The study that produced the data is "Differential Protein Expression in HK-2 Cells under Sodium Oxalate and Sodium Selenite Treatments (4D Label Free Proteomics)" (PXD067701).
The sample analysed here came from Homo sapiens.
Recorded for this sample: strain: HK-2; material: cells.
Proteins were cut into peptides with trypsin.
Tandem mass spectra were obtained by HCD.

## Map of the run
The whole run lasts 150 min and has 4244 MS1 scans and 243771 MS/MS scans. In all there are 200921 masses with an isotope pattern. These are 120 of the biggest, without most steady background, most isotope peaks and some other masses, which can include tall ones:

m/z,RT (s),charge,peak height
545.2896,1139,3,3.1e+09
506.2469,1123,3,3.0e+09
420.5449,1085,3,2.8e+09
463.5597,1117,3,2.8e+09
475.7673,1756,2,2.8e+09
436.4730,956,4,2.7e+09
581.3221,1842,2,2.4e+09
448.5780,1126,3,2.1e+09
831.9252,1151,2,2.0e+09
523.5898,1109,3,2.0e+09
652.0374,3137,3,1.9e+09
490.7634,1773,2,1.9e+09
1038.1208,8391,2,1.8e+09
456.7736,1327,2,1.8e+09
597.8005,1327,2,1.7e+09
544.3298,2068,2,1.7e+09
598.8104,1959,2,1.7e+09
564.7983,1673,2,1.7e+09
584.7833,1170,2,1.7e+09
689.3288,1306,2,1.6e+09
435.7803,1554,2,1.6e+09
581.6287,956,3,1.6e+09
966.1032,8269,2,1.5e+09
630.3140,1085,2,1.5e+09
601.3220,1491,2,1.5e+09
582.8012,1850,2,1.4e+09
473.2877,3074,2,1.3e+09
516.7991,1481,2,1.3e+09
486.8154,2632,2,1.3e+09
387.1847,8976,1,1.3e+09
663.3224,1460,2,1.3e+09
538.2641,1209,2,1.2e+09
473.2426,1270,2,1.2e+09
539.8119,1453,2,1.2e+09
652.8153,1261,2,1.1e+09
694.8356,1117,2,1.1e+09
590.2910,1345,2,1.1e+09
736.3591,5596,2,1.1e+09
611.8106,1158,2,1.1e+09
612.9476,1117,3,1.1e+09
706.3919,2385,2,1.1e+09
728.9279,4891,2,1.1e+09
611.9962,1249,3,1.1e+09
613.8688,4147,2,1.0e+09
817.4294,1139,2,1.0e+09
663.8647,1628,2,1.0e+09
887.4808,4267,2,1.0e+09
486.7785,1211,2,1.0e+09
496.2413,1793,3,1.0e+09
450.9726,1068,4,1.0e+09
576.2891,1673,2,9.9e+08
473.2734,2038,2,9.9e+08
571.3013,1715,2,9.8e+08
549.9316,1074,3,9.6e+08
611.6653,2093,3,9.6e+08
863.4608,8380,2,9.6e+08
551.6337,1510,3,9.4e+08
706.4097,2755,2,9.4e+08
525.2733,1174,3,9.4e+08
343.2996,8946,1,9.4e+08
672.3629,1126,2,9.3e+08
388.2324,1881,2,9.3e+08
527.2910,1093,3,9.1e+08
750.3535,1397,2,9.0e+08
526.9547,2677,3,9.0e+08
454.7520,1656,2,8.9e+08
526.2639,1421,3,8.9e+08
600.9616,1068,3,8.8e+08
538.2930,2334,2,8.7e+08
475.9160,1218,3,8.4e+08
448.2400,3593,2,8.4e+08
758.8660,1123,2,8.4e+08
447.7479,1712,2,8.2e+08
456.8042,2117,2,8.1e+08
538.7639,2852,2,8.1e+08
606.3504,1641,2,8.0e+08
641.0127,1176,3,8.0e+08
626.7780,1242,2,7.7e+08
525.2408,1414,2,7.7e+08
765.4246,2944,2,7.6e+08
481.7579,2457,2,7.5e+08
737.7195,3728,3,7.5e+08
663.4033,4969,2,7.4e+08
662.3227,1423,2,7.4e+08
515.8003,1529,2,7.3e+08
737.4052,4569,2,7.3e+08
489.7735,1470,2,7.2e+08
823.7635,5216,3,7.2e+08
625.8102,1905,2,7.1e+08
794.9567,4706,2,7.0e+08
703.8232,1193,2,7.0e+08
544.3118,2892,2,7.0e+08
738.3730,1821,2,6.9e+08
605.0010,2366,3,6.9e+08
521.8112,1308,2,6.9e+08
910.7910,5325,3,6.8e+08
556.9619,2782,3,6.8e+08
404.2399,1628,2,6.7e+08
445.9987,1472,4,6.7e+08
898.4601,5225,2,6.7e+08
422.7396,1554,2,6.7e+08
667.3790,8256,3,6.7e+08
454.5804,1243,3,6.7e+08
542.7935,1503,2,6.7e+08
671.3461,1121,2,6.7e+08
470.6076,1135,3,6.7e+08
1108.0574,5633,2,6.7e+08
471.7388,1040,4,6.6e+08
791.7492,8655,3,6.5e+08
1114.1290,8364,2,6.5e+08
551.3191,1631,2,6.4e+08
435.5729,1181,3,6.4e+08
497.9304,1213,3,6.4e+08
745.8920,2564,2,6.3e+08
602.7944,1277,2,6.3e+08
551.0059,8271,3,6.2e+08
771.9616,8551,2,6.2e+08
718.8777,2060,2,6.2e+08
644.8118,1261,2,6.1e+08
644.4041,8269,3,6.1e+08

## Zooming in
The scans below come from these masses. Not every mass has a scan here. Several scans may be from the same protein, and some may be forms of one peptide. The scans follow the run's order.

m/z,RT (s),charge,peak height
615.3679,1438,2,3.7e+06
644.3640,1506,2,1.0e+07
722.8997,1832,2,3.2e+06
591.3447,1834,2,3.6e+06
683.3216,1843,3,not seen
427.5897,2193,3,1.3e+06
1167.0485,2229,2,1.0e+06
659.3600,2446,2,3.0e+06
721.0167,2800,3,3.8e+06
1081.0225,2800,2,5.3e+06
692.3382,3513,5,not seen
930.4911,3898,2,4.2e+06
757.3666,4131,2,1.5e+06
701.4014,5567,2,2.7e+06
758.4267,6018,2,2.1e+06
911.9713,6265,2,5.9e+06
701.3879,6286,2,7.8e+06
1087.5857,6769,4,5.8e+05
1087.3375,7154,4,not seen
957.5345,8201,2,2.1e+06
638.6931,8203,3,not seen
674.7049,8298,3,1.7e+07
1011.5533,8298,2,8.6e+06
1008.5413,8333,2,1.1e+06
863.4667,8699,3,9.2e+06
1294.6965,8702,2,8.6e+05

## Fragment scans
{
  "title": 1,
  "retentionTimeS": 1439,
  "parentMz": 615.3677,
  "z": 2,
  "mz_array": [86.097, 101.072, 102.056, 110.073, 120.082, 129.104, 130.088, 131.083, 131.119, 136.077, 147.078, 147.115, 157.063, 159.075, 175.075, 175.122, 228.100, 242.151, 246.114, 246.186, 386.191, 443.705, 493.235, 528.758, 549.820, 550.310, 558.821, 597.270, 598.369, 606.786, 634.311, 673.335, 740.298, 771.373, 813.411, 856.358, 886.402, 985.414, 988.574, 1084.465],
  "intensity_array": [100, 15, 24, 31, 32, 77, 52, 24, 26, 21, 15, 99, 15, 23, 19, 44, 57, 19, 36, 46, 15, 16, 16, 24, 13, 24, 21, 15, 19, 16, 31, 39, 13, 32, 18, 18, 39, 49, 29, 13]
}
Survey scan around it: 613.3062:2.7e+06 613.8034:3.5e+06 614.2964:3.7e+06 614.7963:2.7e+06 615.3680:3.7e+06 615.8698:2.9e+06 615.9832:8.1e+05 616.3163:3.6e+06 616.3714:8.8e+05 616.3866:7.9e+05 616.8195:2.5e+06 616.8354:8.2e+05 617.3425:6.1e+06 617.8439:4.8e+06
Peak labels: {"86.097": "imm. L/I", "101.072": "imm. Q", "102.056": "imm. E", "129.104": "y1-H2O", "130.088": "y1-NH3", "147.115": "y1", "242.151": "b2", "549.820": "y10-H2O++", "550.310": "y10-NH3++", "558.821": "y10++", "988.574": "y9"}
Best hit: LQGDKLEVSLK
Conf.: 0.40
From: Transforming growth factor-beta-induced protein ig-h3 (TGFBI, Q15582), if the peptide is right

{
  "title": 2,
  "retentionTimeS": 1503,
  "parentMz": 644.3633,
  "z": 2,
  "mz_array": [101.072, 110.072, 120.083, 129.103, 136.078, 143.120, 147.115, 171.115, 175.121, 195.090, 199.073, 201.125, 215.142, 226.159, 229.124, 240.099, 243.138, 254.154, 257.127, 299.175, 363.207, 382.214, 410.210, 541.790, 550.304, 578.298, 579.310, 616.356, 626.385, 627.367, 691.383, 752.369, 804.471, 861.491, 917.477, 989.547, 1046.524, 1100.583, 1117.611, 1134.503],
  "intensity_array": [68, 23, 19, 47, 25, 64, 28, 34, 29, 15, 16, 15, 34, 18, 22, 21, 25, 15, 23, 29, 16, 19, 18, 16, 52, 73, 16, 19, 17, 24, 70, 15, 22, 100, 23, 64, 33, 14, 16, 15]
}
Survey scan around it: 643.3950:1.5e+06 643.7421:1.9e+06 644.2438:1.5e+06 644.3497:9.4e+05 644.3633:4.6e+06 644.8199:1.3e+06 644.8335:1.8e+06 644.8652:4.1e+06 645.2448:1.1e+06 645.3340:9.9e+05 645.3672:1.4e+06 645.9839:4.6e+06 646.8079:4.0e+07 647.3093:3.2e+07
Peak labels: {"101.072": "imm. Q", "143.120": "a2", "171.115": "b2", "175.121": "y1", "201.125": "int. LS", "257.127": "int. QQ", "299.175": "b3", "363.207": "y3", "410.210": "b4-NH3", "550.304": "y10-H2O++", "578.298": "y5", "691.383": "y6", "804.471": "y7", "861.491": "y8", "989.547": "y9", "1100.583": "y10-NH3", "1117.611": "y10"}
Best hit: GIQQGLLSQSTR
Conf.: 0.99
From: Polymerase delta-interacting protein 3 (POLDIP3, Q9BY77)

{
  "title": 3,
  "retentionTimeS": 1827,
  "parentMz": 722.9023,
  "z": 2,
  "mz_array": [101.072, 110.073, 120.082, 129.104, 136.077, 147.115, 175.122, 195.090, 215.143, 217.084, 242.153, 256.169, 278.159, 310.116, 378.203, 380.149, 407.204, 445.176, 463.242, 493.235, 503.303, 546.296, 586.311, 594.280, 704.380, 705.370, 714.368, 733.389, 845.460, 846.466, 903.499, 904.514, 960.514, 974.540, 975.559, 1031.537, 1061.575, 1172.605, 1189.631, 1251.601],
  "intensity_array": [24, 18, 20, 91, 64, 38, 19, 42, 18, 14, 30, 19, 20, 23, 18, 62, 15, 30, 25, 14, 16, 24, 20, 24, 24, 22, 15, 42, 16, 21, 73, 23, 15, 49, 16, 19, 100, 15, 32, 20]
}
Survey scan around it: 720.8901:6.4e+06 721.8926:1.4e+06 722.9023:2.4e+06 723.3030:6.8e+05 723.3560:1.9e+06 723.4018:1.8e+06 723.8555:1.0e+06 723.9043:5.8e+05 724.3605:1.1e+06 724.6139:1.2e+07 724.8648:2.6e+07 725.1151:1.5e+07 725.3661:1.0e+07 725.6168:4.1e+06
Peak labels: {"101.072": "imm. Q", "175.122": "y1", "242.153": "int. AGL", "256.169": "b3", "503.303": "y4", "586.311": "y11-H2O++", "733.389": "y6", "846.466": "y7", "903.499": "y8", "974.540": "y9", "1061.575": "y10", "1172.605": "y11-NH3", "1189.631": "y11"}
Best hit: AAIQSAGLTETLNR
Conf.: 0.99
From: Transforming growth factor-beta-induced protein ig-h3 (TGFBI, Q15582)

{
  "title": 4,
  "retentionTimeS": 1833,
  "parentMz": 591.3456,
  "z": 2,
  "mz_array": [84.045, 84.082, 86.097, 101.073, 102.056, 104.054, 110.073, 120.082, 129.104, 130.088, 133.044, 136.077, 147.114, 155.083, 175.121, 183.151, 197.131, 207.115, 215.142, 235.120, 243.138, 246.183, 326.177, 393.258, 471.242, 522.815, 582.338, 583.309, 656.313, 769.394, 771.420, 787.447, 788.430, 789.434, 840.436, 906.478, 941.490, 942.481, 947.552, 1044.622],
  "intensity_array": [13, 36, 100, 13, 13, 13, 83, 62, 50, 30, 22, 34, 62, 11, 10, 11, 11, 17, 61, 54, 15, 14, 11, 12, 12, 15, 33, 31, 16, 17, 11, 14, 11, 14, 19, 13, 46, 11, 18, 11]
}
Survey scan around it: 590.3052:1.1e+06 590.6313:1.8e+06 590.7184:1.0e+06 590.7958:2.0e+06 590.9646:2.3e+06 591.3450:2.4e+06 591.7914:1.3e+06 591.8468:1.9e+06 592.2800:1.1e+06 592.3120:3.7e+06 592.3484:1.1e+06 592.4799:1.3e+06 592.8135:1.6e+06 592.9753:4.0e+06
Peak labels: {"84.045": "imm. E-H2O", "84.082": "imm. K-NH3", "102.056": "imm. E", "110.073": "imm. H", "120.082": "imm. F", "129.104": "y1-H2O", "130.088": "y1-NH3", "147.114": "y1", "235.120": "b2", "246.183": "y2", "393.258": "y3", "522.815": "y10++", "582.338": "precursor-H2O++", "771.420": "b8-H2O", "789.434": "b8", "947.552": "y9", "1044.622": "y10"}
Best hit: HPGVAEVVFVK
Conf.: 0.99
From: Polymerase delta-interacting protein 3 (POLDIP3, Q9BY77)

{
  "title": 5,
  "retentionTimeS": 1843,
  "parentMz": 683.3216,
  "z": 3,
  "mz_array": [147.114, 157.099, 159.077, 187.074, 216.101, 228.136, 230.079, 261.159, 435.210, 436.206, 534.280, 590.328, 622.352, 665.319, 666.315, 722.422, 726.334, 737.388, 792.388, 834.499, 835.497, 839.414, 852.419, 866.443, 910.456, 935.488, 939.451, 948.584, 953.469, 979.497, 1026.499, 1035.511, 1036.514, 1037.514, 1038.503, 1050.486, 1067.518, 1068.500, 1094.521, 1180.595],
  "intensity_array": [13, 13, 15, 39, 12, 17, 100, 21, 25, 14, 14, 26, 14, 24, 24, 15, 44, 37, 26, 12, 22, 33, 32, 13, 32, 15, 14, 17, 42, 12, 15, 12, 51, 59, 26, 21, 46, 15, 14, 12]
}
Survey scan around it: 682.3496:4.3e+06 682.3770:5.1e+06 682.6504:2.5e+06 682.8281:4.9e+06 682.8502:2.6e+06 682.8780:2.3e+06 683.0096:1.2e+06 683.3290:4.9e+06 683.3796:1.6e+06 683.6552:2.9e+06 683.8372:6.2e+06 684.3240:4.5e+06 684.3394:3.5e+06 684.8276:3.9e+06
Peak labels: {"157.099": "a2", "590.328": "y5", "792.388": "y7", "939.451": "y8", "1026.499": "y9"}
Best hit: SPPSSSAASSYSFSDLNSTR
Conf.: 0.60
From: Emerin (EMD, P50402), if the peptide is right

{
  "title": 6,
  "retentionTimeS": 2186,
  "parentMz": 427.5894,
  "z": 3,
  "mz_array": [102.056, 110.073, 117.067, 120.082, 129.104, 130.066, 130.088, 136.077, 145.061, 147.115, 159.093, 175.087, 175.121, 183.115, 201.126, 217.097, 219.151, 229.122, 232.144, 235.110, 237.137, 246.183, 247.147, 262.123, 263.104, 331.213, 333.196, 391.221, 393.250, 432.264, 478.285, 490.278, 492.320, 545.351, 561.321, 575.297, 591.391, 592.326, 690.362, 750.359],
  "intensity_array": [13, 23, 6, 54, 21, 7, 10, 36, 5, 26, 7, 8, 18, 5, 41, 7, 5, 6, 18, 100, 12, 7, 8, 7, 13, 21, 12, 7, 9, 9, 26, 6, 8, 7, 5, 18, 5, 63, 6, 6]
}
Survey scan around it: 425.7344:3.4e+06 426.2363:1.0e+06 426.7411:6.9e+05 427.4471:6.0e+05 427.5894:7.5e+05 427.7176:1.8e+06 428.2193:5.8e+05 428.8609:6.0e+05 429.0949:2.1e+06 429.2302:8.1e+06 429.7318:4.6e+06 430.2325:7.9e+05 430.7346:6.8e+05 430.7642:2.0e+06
Compared with scan 4, the neutral mass is about 99.07 Da heavier. Recurring here: scan 4's y1, y2 and y3.
Peak labels: {"102.056": "imm. E", "110.073": "imm. H", "120.082": "imm. F", "129.104": "y1-H2O", "130.088": "y1-NH3", "147.115": "y1", "237.137": "b2", "246.183": "y2", "393.250": "y3", "490.278": "b5", "492.320": "y4", "561.321": "b6", "591.391": "y5", "690.362": "b7"}
Best hit: VHPGVAEVVFVK
Conf.: 0.99
From: Polymerase delta-interacting protein 3 (POLDIP3, Q9BY77)

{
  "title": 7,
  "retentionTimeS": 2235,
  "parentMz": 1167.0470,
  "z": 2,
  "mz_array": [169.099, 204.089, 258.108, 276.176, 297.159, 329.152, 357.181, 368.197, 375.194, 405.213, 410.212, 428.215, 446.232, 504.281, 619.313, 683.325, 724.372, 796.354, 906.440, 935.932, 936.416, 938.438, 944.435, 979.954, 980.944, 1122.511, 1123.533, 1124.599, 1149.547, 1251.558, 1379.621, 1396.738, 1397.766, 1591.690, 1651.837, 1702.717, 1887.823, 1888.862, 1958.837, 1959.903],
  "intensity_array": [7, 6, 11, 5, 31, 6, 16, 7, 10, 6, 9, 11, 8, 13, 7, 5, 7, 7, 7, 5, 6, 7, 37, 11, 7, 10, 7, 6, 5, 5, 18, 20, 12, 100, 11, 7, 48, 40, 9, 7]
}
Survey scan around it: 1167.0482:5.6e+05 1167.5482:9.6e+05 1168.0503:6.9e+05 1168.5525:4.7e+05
Peak labels: {"169.099": "int. AP", "258.108": "b3-H2O", "297.159": "int. PAQ", "357.181": "b4-H2O", "368.197": "int. APAQ", "375.194": "b4", "405.213": "y3", "428.215": "b5-H2O", "446.232": "b5", "504.281": "y4", "619.313": "y5", "724.372": "b8-H2O", "796.354": "y14++", "906.440": "y7", "935.932": "y17-NH3++", "944.435": "y17++", "979.954": "y18++", "1122.511": "y9", "1123.533": "y21++", "1251.558": "y10", "1379.621": "y12", "1591.690": "y14", "1702.717": "y15-NH3", "1887.823": "y17", "1958.837": "y18"}
Best hit: SSTVAPAQPDGAESEWTDVETR
Conf.: 0.99
From: Kinesin-like protein KIF23 (KIF23, Q02241)

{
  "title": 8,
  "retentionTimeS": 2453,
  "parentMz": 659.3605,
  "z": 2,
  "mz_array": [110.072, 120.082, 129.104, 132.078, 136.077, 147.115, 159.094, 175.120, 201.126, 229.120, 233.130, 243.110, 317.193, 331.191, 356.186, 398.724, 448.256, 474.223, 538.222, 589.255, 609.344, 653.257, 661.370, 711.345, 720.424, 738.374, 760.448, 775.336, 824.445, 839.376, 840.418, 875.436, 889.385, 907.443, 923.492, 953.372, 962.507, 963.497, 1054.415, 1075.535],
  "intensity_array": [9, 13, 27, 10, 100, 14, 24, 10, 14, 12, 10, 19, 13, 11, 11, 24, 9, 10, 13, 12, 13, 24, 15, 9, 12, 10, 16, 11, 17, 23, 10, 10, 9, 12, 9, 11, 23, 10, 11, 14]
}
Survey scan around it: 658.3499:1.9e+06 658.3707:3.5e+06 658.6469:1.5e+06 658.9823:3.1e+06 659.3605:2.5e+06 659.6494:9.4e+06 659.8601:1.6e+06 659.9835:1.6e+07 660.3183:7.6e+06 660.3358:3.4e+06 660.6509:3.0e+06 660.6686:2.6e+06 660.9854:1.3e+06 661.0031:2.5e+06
Peak labels: {"175.120": "y1", "243.110": "b3", "356.186": "b4", "962.507": "y8"}
Best hit: AGNINQSLMTLR
Conf.: 0.55
From: Kinesin-like protein KIF23 (KIF23, Q02241), if the peptide is right

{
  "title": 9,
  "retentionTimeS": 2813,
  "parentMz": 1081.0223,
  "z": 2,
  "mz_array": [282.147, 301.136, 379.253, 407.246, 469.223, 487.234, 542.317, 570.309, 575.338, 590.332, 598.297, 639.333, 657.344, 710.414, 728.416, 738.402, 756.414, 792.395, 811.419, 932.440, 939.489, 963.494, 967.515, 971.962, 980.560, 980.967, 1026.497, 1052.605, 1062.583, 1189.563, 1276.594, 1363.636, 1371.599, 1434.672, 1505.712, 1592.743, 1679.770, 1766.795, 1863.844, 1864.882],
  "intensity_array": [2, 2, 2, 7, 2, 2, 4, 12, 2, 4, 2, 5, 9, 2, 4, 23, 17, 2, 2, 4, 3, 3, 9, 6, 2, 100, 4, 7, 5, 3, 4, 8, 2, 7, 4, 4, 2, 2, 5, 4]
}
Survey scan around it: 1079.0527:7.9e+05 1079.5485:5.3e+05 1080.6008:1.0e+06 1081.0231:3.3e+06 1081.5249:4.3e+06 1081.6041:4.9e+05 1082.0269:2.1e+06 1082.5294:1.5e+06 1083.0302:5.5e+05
Peak labels: {"282.147": "int. SPP", "590.332": "y5", "792.395": "y7", "932.440": "y18++", "971.962": "y19-H2O++", "980.967": "y19++", "1026.497": "y9", "1189.563": "y10", "1276.594": "y11", "1363.636": "y12", "1434.672": "y13", "1505.712": "y14", "1592.743": "y15", "1679.770": "y16", "1766.795": "y17", "1863.844": "y18"}
Best hit: LSPPSSSAASSYSFSDLNSTR
Conf.: 0.99
From: Emerin (EMD, P50402)

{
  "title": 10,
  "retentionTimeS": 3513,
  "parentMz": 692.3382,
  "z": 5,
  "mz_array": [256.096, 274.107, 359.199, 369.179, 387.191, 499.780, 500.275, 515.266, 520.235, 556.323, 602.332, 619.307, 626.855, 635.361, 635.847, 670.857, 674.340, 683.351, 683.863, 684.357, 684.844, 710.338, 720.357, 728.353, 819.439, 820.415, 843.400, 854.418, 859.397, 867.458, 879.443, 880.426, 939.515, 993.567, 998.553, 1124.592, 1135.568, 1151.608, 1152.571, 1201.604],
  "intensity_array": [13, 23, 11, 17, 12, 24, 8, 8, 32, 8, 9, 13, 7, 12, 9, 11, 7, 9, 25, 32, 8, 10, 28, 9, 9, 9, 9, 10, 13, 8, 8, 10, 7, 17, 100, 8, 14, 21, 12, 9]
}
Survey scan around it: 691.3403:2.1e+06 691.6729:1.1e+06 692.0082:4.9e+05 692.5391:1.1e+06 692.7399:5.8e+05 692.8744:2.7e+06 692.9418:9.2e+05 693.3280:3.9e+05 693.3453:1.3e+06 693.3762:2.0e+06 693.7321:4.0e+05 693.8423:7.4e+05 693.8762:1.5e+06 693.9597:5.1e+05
Peak labels: {"520.235": "y4", "619.307": "y5", "674.340": "y12-NH3++", "710.338": "b7-H2O", "720.357": "y6", "728.353": "b7", "819.439": "y7", "859.397": "b8", "867.458": "y15-H2O++", "880.426": "b23+++", "1201.604": "y11"}
Best hit: HGMTLTSMYQNSNIQIHHYPN[Deamidated]GIVTVNC[Carbamidomethyl]AR
Conf.: 0.45
From: Transforming growth factor-beta-induced protein ig-h3 (TGFBI, Q15582), if the peptide is right

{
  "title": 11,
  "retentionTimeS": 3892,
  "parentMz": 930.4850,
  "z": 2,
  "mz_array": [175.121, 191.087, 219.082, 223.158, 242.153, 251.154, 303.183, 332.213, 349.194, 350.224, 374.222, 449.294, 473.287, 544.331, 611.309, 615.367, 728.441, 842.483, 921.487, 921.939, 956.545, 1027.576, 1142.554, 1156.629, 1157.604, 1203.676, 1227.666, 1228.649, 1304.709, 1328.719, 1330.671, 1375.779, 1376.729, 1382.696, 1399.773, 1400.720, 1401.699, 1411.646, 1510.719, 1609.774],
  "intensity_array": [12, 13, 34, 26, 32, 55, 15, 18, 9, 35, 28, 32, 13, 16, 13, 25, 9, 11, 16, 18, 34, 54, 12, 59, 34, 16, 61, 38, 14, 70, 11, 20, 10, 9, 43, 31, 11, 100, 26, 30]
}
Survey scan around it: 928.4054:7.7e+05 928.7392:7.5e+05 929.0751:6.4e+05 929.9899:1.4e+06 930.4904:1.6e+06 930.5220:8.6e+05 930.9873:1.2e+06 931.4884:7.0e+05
Peak labels: {"175.121": "y1", "223.158": "a2", "251.154": "b2", "332.213": "b3-H2O", "350.224": "b3", "449.294": "b4", "611.309": "y5", "921.487": "precursor-H2O++", "921.939": "precursor-NH3++", "1142.554": "y10", "1411.646": "y13", "1510.719": "y14", "1609.774": "y15"}
Best hit: HLVVPGDTITTDTGFMR
Conf.: 0.90
From: Exosome complex component RRP4 (EXOSC2, Q13868)

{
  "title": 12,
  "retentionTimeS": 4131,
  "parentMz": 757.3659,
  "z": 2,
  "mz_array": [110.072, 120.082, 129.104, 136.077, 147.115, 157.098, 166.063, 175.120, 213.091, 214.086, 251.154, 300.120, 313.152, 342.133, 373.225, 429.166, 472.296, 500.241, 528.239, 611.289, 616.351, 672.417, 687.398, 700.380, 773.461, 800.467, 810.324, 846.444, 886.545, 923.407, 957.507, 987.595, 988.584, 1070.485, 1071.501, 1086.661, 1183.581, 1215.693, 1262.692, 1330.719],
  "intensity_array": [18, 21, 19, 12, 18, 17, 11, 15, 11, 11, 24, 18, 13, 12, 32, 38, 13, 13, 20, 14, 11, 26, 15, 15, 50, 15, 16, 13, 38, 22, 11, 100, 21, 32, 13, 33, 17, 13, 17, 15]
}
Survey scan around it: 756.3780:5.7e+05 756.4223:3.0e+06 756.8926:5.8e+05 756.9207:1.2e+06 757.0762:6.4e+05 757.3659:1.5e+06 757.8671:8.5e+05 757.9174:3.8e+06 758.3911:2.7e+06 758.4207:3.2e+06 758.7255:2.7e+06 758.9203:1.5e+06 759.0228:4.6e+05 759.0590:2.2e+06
Peak labels: {"120.082": "imm. F", "129.104": "y1-H2O", "147.115": "y1", "214.086": "b3-H2O", "313.152": "b4-H2O", "810.324": "y6", "923.407": "y7", "1070.485": "y8"}
Best hit: GSSVLFLC[Carbamidomethyl]DMQEK
Conf.: 0.75
From: Isochorismatase domain-containing protein 2 (ISOC2, Q96AB3), if the peptide is right

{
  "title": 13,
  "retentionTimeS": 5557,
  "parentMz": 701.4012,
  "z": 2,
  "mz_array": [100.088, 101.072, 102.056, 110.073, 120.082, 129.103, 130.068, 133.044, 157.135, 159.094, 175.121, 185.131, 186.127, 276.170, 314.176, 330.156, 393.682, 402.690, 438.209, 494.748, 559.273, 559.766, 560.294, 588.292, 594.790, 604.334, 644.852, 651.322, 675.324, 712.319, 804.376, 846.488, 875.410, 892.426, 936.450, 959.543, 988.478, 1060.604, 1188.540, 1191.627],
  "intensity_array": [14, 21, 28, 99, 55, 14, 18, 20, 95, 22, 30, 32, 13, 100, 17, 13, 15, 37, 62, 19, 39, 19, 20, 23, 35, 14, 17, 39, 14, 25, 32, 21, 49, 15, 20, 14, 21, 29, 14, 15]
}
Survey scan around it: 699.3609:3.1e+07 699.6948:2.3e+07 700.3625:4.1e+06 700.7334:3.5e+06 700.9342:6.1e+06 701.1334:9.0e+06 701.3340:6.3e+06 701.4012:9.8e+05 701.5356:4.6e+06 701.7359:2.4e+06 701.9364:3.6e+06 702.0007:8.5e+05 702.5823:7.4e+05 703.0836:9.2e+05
Peak labels: {"101.072": "imm. Q", "102.056": "imm. E", "175.121": "y1", "276.170": "y2", "604.334": "y5", "644.852": "y11++", "959.543": "y8", "1060.604": "y9", "1191.627": "y10"}
Best hit: IPMTLELLQSTR
Conf.: 0.99
From: Transcription elongation factor A protein 1 (TCEA1, P23193)

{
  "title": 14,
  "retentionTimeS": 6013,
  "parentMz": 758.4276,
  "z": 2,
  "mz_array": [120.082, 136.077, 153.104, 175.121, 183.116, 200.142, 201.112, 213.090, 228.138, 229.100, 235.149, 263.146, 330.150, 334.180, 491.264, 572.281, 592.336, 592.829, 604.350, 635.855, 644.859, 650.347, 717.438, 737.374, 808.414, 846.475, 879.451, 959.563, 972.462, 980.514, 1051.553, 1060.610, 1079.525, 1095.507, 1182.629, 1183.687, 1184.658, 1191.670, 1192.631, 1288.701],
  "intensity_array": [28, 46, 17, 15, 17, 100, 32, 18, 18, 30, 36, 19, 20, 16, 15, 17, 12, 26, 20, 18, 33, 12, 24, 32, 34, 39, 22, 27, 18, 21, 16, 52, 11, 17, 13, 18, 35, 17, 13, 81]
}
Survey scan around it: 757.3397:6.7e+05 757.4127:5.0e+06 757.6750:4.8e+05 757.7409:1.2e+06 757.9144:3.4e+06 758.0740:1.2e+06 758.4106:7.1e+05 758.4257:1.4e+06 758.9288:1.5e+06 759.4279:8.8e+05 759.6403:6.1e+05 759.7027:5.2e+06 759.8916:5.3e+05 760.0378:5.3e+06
Compared with scan 13, this peptide measures about 114.05 Da heavier. Recurring here: that scan's y1, y8, y9 and y11++.
Peak labels: {"175.121": "y1", "200.142": "a2", "228.138": "b2", "330.150": "int. PMT", "491.264": "y4", "572.281": "int. PMTLE", "604.350": "y5", "635.855": "y11-H2O++", "644.859": "y11++", "717.438": "y6", "846.475": "y7", "959.563": "y8", "1060.610": "y9", "1191.670": "y10", "1288.701": "y11"}
Best hit: NIPMTLELLQSTR
Conf.: 0.99
From: Transcription elongation factor A protein 1 (TCEA1, P23193)

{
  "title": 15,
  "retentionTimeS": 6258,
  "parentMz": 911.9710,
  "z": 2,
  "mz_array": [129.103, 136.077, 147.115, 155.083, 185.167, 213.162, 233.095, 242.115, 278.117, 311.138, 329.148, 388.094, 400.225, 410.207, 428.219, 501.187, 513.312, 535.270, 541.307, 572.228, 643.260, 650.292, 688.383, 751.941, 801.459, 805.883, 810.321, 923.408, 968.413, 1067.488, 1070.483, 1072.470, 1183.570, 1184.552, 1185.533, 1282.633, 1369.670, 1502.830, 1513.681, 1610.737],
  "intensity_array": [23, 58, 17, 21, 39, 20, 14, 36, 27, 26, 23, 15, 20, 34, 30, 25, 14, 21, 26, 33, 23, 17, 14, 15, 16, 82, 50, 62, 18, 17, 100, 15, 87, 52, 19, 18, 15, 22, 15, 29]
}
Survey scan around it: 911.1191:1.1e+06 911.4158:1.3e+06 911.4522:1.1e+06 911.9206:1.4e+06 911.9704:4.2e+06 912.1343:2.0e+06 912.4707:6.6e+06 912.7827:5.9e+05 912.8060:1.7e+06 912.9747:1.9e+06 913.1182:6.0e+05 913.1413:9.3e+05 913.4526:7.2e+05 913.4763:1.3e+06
Peak labels: {"129.103": "y1-H2O", "147.115": "y1", "155.083": "int. PG", "185.167": "a2", "213.162": "b2", "242.115": "int. PGS", "329.148": "int. PGSS", "428.219": "int. PGSSV", "513.312": "a6", "535.270": "y4", "541.307": "b6", "650.292": "y5", "805.883": "y14++", "810.321": "y6", "923.408": "y7", "1070.483": "y8", "1183.570": "y9", "1282.633": "y10", "1369.670": "y11", "1610.737": "y14"}
Best hit: VLPGSSVLFLC[Carbamidomethyl]DMQEK
Conf.: 0.99
From: Isochorismatase domain-containing protein 2 (ISOC2, Q96AB3)

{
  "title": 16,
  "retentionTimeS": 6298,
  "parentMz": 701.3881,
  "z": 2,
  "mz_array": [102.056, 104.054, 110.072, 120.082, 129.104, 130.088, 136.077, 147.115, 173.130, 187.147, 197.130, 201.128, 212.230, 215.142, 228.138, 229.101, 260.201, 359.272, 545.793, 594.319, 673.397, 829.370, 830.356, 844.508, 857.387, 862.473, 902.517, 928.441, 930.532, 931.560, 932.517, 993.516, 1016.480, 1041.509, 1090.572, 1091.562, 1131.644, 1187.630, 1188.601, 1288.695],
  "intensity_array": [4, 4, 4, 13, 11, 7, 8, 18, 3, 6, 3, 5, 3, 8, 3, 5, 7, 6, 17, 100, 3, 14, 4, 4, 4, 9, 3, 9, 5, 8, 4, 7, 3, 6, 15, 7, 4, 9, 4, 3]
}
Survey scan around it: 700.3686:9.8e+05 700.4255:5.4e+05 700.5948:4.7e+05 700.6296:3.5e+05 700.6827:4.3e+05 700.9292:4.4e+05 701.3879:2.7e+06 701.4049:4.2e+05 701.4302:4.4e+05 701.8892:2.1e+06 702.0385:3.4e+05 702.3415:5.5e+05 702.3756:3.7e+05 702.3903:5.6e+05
Peak labels: {"104.054": "imm. M", "129.104": "y1-H2O", "130.088": "y1-NH3", "147.115": "y1", "187.147": "a2", "197.130": "b2-H2O", "215.142": "b2", "260.201": "y2", "359.272": "y3", "545.793": "y10++", "594.319": "y11++", "862.473": "y8", "993.516": "y9", "1090.572": "y10", "1187.630": "y11", "1288.695": "y12"}
Best hit: LTPPMGTVMDVLK
Conf.: 0.99
From: Transforming growth factor-beta-induced protein ig-h3 (TGFBI, Q15582)

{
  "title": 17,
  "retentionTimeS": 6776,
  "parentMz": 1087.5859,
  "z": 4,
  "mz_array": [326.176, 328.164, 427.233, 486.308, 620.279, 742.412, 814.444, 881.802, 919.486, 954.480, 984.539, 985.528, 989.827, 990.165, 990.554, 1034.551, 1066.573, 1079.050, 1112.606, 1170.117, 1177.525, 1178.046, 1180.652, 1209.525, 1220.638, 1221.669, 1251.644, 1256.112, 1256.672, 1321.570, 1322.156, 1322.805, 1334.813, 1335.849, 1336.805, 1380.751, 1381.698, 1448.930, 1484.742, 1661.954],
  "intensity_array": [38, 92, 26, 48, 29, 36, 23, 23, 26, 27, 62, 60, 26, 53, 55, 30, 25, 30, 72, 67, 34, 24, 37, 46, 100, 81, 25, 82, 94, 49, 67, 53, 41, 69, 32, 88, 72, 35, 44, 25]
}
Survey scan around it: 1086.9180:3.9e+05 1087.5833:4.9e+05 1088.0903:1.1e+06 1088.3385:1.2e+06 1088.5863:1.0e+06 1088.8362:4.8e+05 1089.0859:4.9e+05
Peak labels: {"328.164": "b3", "427.233": "b4", "954.480": "b18++", "1034.551": "y18++", "1112.606": "y20++", "1170.117": "y21++", "1180.652": "b11", "1220.638": "y22++", "1251.644": "b12"}
Best hit: NNVVSVNKEPVAEPDIMATN[Deamidated]GVVHVITNVLQPPANRPQER
Conf.: 0.30
Lower-ranked matches: NNVVSVNKEPVAEPDIMATNGVVHVITNVLQPPAN[Deamidated]RPQER (prob. 0.10); NNVVSVNKEPVAEPDIMATNGVVHVITN[Deamidated]VLQPPANRPQER (prob. 0.10)
The doubt is over which residue is modified.
From: Transforming growth factor-beta-induced protein ig-h3 (TGFBI, Q15582), if the peptide is right

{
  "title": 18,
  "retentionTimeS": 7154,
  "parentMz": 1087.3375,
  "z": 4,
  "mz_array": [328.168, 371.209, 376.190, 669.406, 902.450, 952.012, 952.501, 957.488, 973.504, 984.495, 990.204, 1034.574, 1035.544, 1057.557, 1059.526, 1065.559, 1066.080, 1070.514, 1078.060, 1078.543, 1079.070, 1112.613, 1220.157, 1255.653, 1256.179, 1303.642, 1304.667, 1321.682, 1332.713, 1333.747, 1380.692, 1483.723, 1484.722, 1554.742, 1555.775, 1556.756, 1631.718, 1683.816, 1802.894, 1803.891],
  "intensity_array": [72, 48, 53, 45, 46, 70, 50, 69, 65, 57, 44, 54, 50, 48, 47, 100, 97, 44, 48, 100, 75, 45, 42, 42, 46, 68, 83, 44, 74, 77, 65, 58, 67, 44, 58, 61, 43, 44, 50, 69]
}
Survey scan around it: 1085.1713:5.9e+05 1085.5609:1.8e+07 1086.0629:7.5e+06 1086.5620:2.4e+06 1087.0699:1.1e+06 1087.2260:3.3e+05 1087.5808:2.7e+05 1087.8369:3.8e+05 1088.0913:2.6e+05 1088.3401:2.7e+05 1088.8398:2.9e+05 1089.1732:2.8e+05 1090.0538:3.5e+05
Peak labels: {"328.168": "b3", "984.495": "b9", "1034.574": "y18++", "1112.613": "y20++", "1220.157": "y22++", "1255.653": "y23++", "1380.692": "b13"}
Best hit: NNVVSVNKEPVAEPDIMATNGVVHVITNVLQPPANRPQER
Conf.: 0.60
From: Transforming growth factor-beta-induced protein ig-h3 (TGFBI, Q15582), if the peptide is right

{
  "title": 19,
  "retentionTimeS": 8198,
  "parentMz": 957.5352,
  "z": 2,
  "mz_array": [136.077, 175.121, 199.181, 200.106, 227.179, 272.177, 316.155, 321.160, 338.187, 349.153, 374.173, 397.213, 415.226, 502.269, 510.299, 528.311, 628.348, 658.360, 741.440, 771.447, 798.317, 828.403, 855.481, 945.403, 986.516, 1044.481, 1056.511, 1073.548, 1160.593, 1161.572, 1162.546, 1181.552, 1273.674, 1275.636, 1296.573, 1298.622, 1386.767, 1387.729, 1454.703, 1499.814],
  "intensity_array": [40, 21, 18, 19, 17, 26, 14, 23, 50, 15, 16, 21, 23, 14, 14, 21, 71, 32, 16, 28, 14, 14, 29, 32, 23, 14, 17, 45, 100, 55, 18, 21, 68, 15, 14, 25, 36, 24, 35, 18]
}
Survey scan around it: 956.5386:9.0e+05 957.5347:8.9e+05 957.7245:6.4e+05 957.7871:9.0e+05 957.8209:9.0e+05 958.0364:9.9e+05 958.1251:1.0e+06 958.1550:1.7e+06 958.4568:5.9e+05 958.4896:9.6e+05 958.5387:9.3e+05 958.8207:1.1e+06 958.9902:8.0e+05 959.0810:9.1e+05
Peak labels: {"175.121": "y1", "199.181": "int. LL-CO", "227.179": "int. LL", "316.155": "b3", "397.213": "b4-H2O", "415.226": "b4", "510.299": "b5-H2O", "528.311": "b5", "628.348": "y6", "741.440": "y7", "855.481": "y8", "986.516": "y9", "1073.548": "y10", "1160.593": "y11", "1273.674": "y12", "1386.767": "y13"}
Best hit: LDSVLLLSSMNLPGGELR
Conf.: 0.99
From: Exosome complex component RRP4 (EXOSC2, Q13868)

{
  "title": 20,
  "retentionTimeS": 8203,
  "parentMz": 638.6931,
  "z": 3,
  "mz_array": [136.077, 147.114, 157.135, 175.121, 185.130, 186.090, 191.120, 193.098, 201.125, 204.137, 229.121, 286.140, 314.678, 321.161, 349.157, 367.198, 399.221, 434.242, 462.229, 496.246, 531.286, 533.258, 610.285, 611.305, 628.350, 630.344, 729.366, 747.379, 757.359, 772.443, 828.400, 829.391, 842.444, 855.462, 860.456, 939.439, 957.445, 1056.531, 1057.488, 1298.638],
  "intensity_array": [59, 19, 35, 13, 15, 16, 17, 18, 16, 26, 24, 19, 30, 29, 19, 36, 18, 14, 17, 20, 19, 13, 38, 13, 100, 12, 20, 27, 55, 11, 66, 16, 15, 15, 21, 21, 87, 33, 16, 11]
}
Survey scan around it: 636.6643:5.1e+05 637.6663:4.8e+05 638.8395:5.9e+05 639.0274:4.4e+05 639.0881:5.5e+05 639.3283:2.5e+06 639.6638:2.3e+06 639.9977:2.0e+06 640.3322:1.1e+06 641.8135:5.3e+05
Peak labels: {"175.121": "y1", "201.125": "a2", "229.121": "b2", "314.678": "y6++", "628.350": "y6", "1056.531": "y10-NH3"}
Best hit: LDSVLLLSSMNLPGGELR
Conf.: 0.90
From: Exosome complex component RRP4 (EXOSC2, Q13868)

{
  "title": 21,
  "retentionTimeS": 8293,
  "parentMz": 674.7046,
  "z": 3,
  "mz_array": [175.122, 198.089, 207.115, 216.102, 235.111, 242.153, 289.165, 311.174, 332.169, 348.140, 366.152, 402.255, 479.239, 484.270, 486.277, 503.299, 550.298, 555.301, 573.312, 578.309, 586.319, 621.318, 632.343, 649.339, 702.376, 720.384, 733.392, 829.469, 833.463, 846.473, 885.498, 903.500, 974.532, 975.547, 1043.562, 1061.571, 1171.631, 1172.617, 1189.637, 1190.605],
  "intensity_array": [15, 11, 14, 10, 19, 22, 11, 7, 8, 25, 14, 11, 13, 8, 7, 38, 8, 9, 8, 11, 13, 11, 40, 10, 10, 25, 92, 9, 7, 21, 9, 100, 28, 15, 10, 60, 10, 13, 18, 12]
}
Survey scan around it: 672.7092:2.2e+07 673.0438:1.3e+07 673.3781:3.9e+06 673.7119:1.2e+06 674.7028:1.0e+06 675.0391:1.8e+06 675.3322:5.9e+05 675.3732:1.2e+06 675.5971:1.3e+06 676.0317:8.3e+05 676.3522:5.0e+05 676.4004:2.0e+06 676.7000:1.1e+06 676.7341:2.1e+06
Relative to scan 3, the neutral mass is about 577.30 Da heavier. Shared peaks include that scan's y1, y4, y6, y7, y8, y9, y10 and y11. Shifted by that mass: scan 3's b3 to 833.463 (b8 here).
Peak labels: {"175.122": "y1", "198.089": "int. QS-H2O", "207.115": "a2", "216.102": "int. QS", "235.111": "b2", "242.153": "int. IQ", "289.165": "y2", "332.169": "int. SML", "348.140": "b3-H2O", "366.152": "b3", "402.255": "y3", "479.239": "b4", "486.277": "y4-NH3", "503.299": "y4", "578.309": "b5", "586.319": "y11-H2O++", "632.343": "y5", "649.339": "b6", "702.376": "b7-H2O", "720.384": "b7", "733.392": "y6", "833.463": "b8", "846.473": "y7", "885.498": "y17-H2O++", "903.500": "y8", "974.532": "y9", "1043.562": "y10-H2O", "1061.571": "y10", "1171.631": "y11-H2O", "1189.637": "y11"}
Best hit: FSMLVAAIQSAGLTETLNR
Conf.: 0.99
From: Transforming growth factor-beta-induced protein ig-h3 (TGFBI, Q15582)

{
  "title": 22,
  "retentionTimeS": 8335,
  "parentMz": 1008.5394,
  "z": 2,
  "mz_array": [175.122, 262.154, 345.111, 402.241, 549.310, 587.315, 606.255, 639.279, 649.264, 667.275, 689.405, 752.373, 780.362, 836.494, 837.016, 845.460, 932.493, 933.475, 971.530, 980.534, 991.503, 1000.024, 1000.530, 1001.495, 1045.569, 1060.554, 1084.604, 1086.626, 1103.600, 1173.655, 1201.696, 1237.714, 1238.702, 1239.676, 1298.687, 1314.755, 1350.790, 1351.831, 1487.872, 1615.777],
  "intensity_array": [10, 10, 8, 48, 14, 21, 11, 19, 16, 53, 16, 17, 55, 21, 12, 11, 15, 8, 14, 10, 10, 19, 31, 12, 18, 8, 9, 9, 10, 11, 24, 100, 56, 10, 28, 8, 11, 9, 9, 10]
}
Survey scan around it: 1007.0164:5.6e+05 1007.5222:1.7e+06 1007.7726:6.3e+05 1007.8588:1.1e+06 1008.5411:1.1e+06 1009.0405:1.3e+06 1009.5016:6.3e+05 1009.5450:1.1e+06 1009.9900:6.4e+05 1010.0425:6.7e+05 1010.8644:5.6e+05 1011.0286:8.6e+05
Peak labels: {"175.122": "y1", "845.460": "y7", "1000.024": "precursor-NH3++", "1000.530": "precursor-NH3++ iso1", "1060.554": "y9", "1173.655": "y10"}
Best hit: GIEAQAC[Carbamidomethyl]ILNTTLDLLDR
Conf.: 0.50
Lower-ranked matches: VLSELGREAQNLSAMEIR (prob. 0.15)
The evidence is split between these peptides.
From: Isochorismatase domain-containing protein 2 (ISOC2, Q96AB3), if the peptide is right

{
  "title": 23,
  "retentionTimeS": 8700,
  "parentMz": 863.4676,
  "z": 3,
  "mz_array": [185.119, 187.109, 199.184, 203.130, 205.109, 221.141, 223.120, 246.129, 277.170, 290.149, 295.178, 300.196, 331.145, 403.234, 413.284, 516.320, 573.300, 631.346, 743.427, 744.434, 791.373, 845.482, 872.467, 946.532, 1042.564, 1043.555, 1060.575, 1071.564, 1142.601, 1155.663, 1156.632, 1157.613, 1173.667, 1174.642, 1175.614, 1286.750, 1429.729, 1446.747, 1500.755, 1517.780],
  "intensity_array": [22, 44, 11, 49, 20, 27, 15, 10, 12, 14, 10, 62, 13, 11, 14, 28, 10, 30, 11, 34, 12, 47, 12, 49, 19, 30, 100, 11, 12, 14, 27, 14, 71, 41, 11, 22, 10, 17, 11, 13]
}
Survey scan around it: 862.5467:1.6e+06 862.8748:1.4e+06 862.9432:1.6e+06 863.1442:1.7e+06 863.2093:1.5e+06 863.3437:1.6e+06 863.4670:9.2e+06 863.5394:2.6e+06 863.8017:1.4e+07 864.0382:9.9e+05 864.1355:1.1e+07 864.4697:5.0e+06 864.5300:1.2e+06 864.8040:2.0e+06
Peak labels: {"187.109": "b2", "290.149": "y2", "300.196": "b3", "331.145": "int. LC[Carbamidomethyl]G", "403.234": "y3", "413.284": "b4", "516.320": "y4", "631.346": "y5", "743.427": "b7", "744.434": "y6", "845.482": "y7", "872.467": "b8", "946.532": "y8", "1042.564": "y9-H2O", "1043.555": "y9-NH3", "1060.575": "y9", "1071.564": "b10", "1142.601": "b11", "1155.663": "y10-H2O", "1156.632": "y10-NH3", "1173.667": "y10", "1286.750": "y11"}
Best hit: SVLLC[Carbamidomethyl]GIEAQAC[Carbamidomethyl]ILNTTLDLLDR
Conf.: 0.99
From: Isochorismatase domain-containing protein 2 (ISOC2, Q96AB3)

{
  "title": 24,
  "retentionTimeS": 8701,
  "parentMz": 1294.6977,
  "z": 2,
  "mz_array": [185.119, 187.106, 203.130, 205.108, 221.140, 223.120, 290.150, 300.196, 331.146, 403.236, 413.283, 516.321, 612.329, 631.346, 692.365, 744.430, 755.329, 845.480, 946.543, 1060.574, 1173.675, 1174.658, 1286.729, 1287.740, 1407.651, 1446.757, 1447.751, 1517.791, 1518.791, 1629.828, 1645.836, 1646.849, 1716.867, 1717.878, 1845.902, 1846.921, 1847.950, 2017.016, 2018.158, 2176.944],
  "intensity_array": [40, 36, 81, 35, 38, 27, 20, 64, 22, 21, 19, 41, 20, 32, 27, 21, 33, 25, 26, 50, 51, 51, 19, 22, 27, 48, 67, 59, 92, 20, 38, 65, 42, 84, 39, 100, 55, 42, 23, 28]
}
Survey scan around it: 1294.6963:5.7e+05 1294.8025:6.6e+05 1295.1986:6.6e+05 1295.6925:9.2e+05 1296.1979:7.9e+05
The same neutral mass as scan 23, at another charge and at about the same time. Shared peaks include scan 23's y4, y5, y6, y7, y8, y9, y10 and y11.
Peak labels: {"187.106": "b2", "290.150": "y2", "300.196": "b3", "331.146": "int. LC[Carbamidomethyl]G", "403.236": "y3", "413.283": "b4", "516.321": "y4", "612.329": "b6-H2O", "631.346": "y5", "744.430": "y6", "845.480": "y7", "946.543": "y8", "1060.574": "y9", "1173.675": "y10", "1286.729": "y11", "1287.740": "y11 iso1", "1446.757": "y12", "1447.751": "y12 iso1", "1517.791": "y13", "1518.791": "y13 iso1", "1645.836": "y14", "1646.849": "y14 iso1", "1716.867": "y15", "1717.878": "y15 iso1", "1845.902": "y16"}
Best hit: SVLLC[Carbamidomethyl]GIEAQAC[Carbamidomethyl]ILNTTLDLLDR
Conf.: 0.99
From: Isochorismatase domain-containing protein 2 (ISOC2, Q96AB3)

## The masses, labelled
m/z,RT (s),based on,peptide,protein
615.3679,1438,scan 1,LQGDKLEVSLK (only a guess),"TGFBI, if the peptide is right"
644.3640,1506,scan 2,GIQQGLLSQSTR,POLDIP3
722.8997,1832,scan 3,AAIQSAGLTETLNR,TGFBI
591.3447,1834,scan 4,HPGVAEVVFVK,POLDIP3
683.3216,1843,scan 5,SPPSSSAASSYSFSDLNSTR (uncertain),"EMD, if the peptide is right"
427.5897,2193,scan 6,VHPGVAEVVFVK,POLDIP3
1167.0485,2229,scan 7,SSTVAPAQPDGAESEWTDVETR,KIF23
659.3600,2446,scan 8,AGNINQSLMTLR (uncertain),"KIF23, if the peptide is right"
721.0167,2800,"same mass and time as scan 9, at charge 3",LSPPSSSAASSYSFSDLNSTR,EMD
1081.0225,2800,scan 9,LSPPSSSAASSYSFSDLNSTR,EMD
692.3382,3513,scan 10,HGMTLTSMYQNSNIQIHHYPN[Deamidated]GIVTVNC[Carbamidomethyl]AR (only a guess),"TGFBI, if the peptide is right"
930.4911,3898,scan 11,HLVVPGDTITTDTGFMR,EXOSC2
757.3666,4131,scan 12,GSSVLFLC[Carbamidomethyl]DMQEK (uncertain),"ISOC2, if the peptide is right"
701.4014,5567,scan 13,IPMTLELLQSTR,TCEA1
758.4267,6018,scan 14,NIPMTLELLQSTR,TCEA1
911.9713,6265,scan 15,VLPGSSVLFLC[Carbamidomethyl]DMQEK,ISOC2
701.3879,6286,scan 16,LTPPMGTVMDVLK,TGFBI
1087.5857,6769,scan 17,NNVVSVNKEPVAEPDIMATN[Deamidated]GVVHVITNVLQPPANRPQER (only a guess),"TGFBI, if the peptide is right"
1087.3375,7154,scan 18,NNVVSVNKEPVAEPDIMATNGVVHVITNVLQPPANRPQER (uncertain),"TGFBI, if the peptide is right"
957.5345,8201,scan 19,LDSVLLLSSMNLPGGELR,EXOSC2
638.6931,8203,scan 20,LDSVLLLSSMNLPGGELR,EXOSC2
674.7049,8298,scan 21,FSMLVAAIQSAGLTETLNR,TGFBI
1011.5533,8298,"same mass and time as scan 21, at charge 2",FSMLVAAIQSAGLTETLNR,TGFBI
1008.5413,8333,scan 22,GIEAQAC[Carbamidomethyl]ILNTTLDLLDR (only a guess),"ISOC2, if the peptide is right"
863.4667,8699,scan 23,SVLLC[Carbamidomethyl]GIEAQAC[Carbamidomethyl]ILNTTLDLLDR,ISOC2
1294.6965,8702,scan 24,SVLLC[Carbamidomethyl]GIEAQAC[Carbamidomethyl]ILNTTLDLLDR,ISOC2

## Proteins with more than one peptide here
- Scans 2, 4 and 6: 3 peptides of Polymerase delta-interacting protein 3 (POLDIP3, Q9BY77). These scans cover residues 35-46 and 312-323 of its 421 residues.
- Scans 3, 16 and 21: 3 peptides of Transforming growth factor-beta-induced protein ig-h3 (TGFBI, Q15582). These scans cover residues 498-510 and 515-533 of its 683 residues. Scans 1, 10, 17 and 18 may belong here too.
- Scans 11, 19 and 20: 2 peptides of Exosome complex component RRP4 (EXOSC2, Q13868). These scans cover residues 25-41 and 104-121 of its 293 residues.
- Scans 13 and 14: 2 peptides of Transcription elongation factor A protein 1 (TCEA1, P23193). These scans cover residues 33-45 of its 301 residues.
- Scans 15, 23 and 24: 2 peptides of Isochorismatase domain-containing protein 2 (ISOC2, Q96AB3). These scans cover residues 11-26 and 103-125 of its 205 residues. Scans 12 and 22 may belong here too.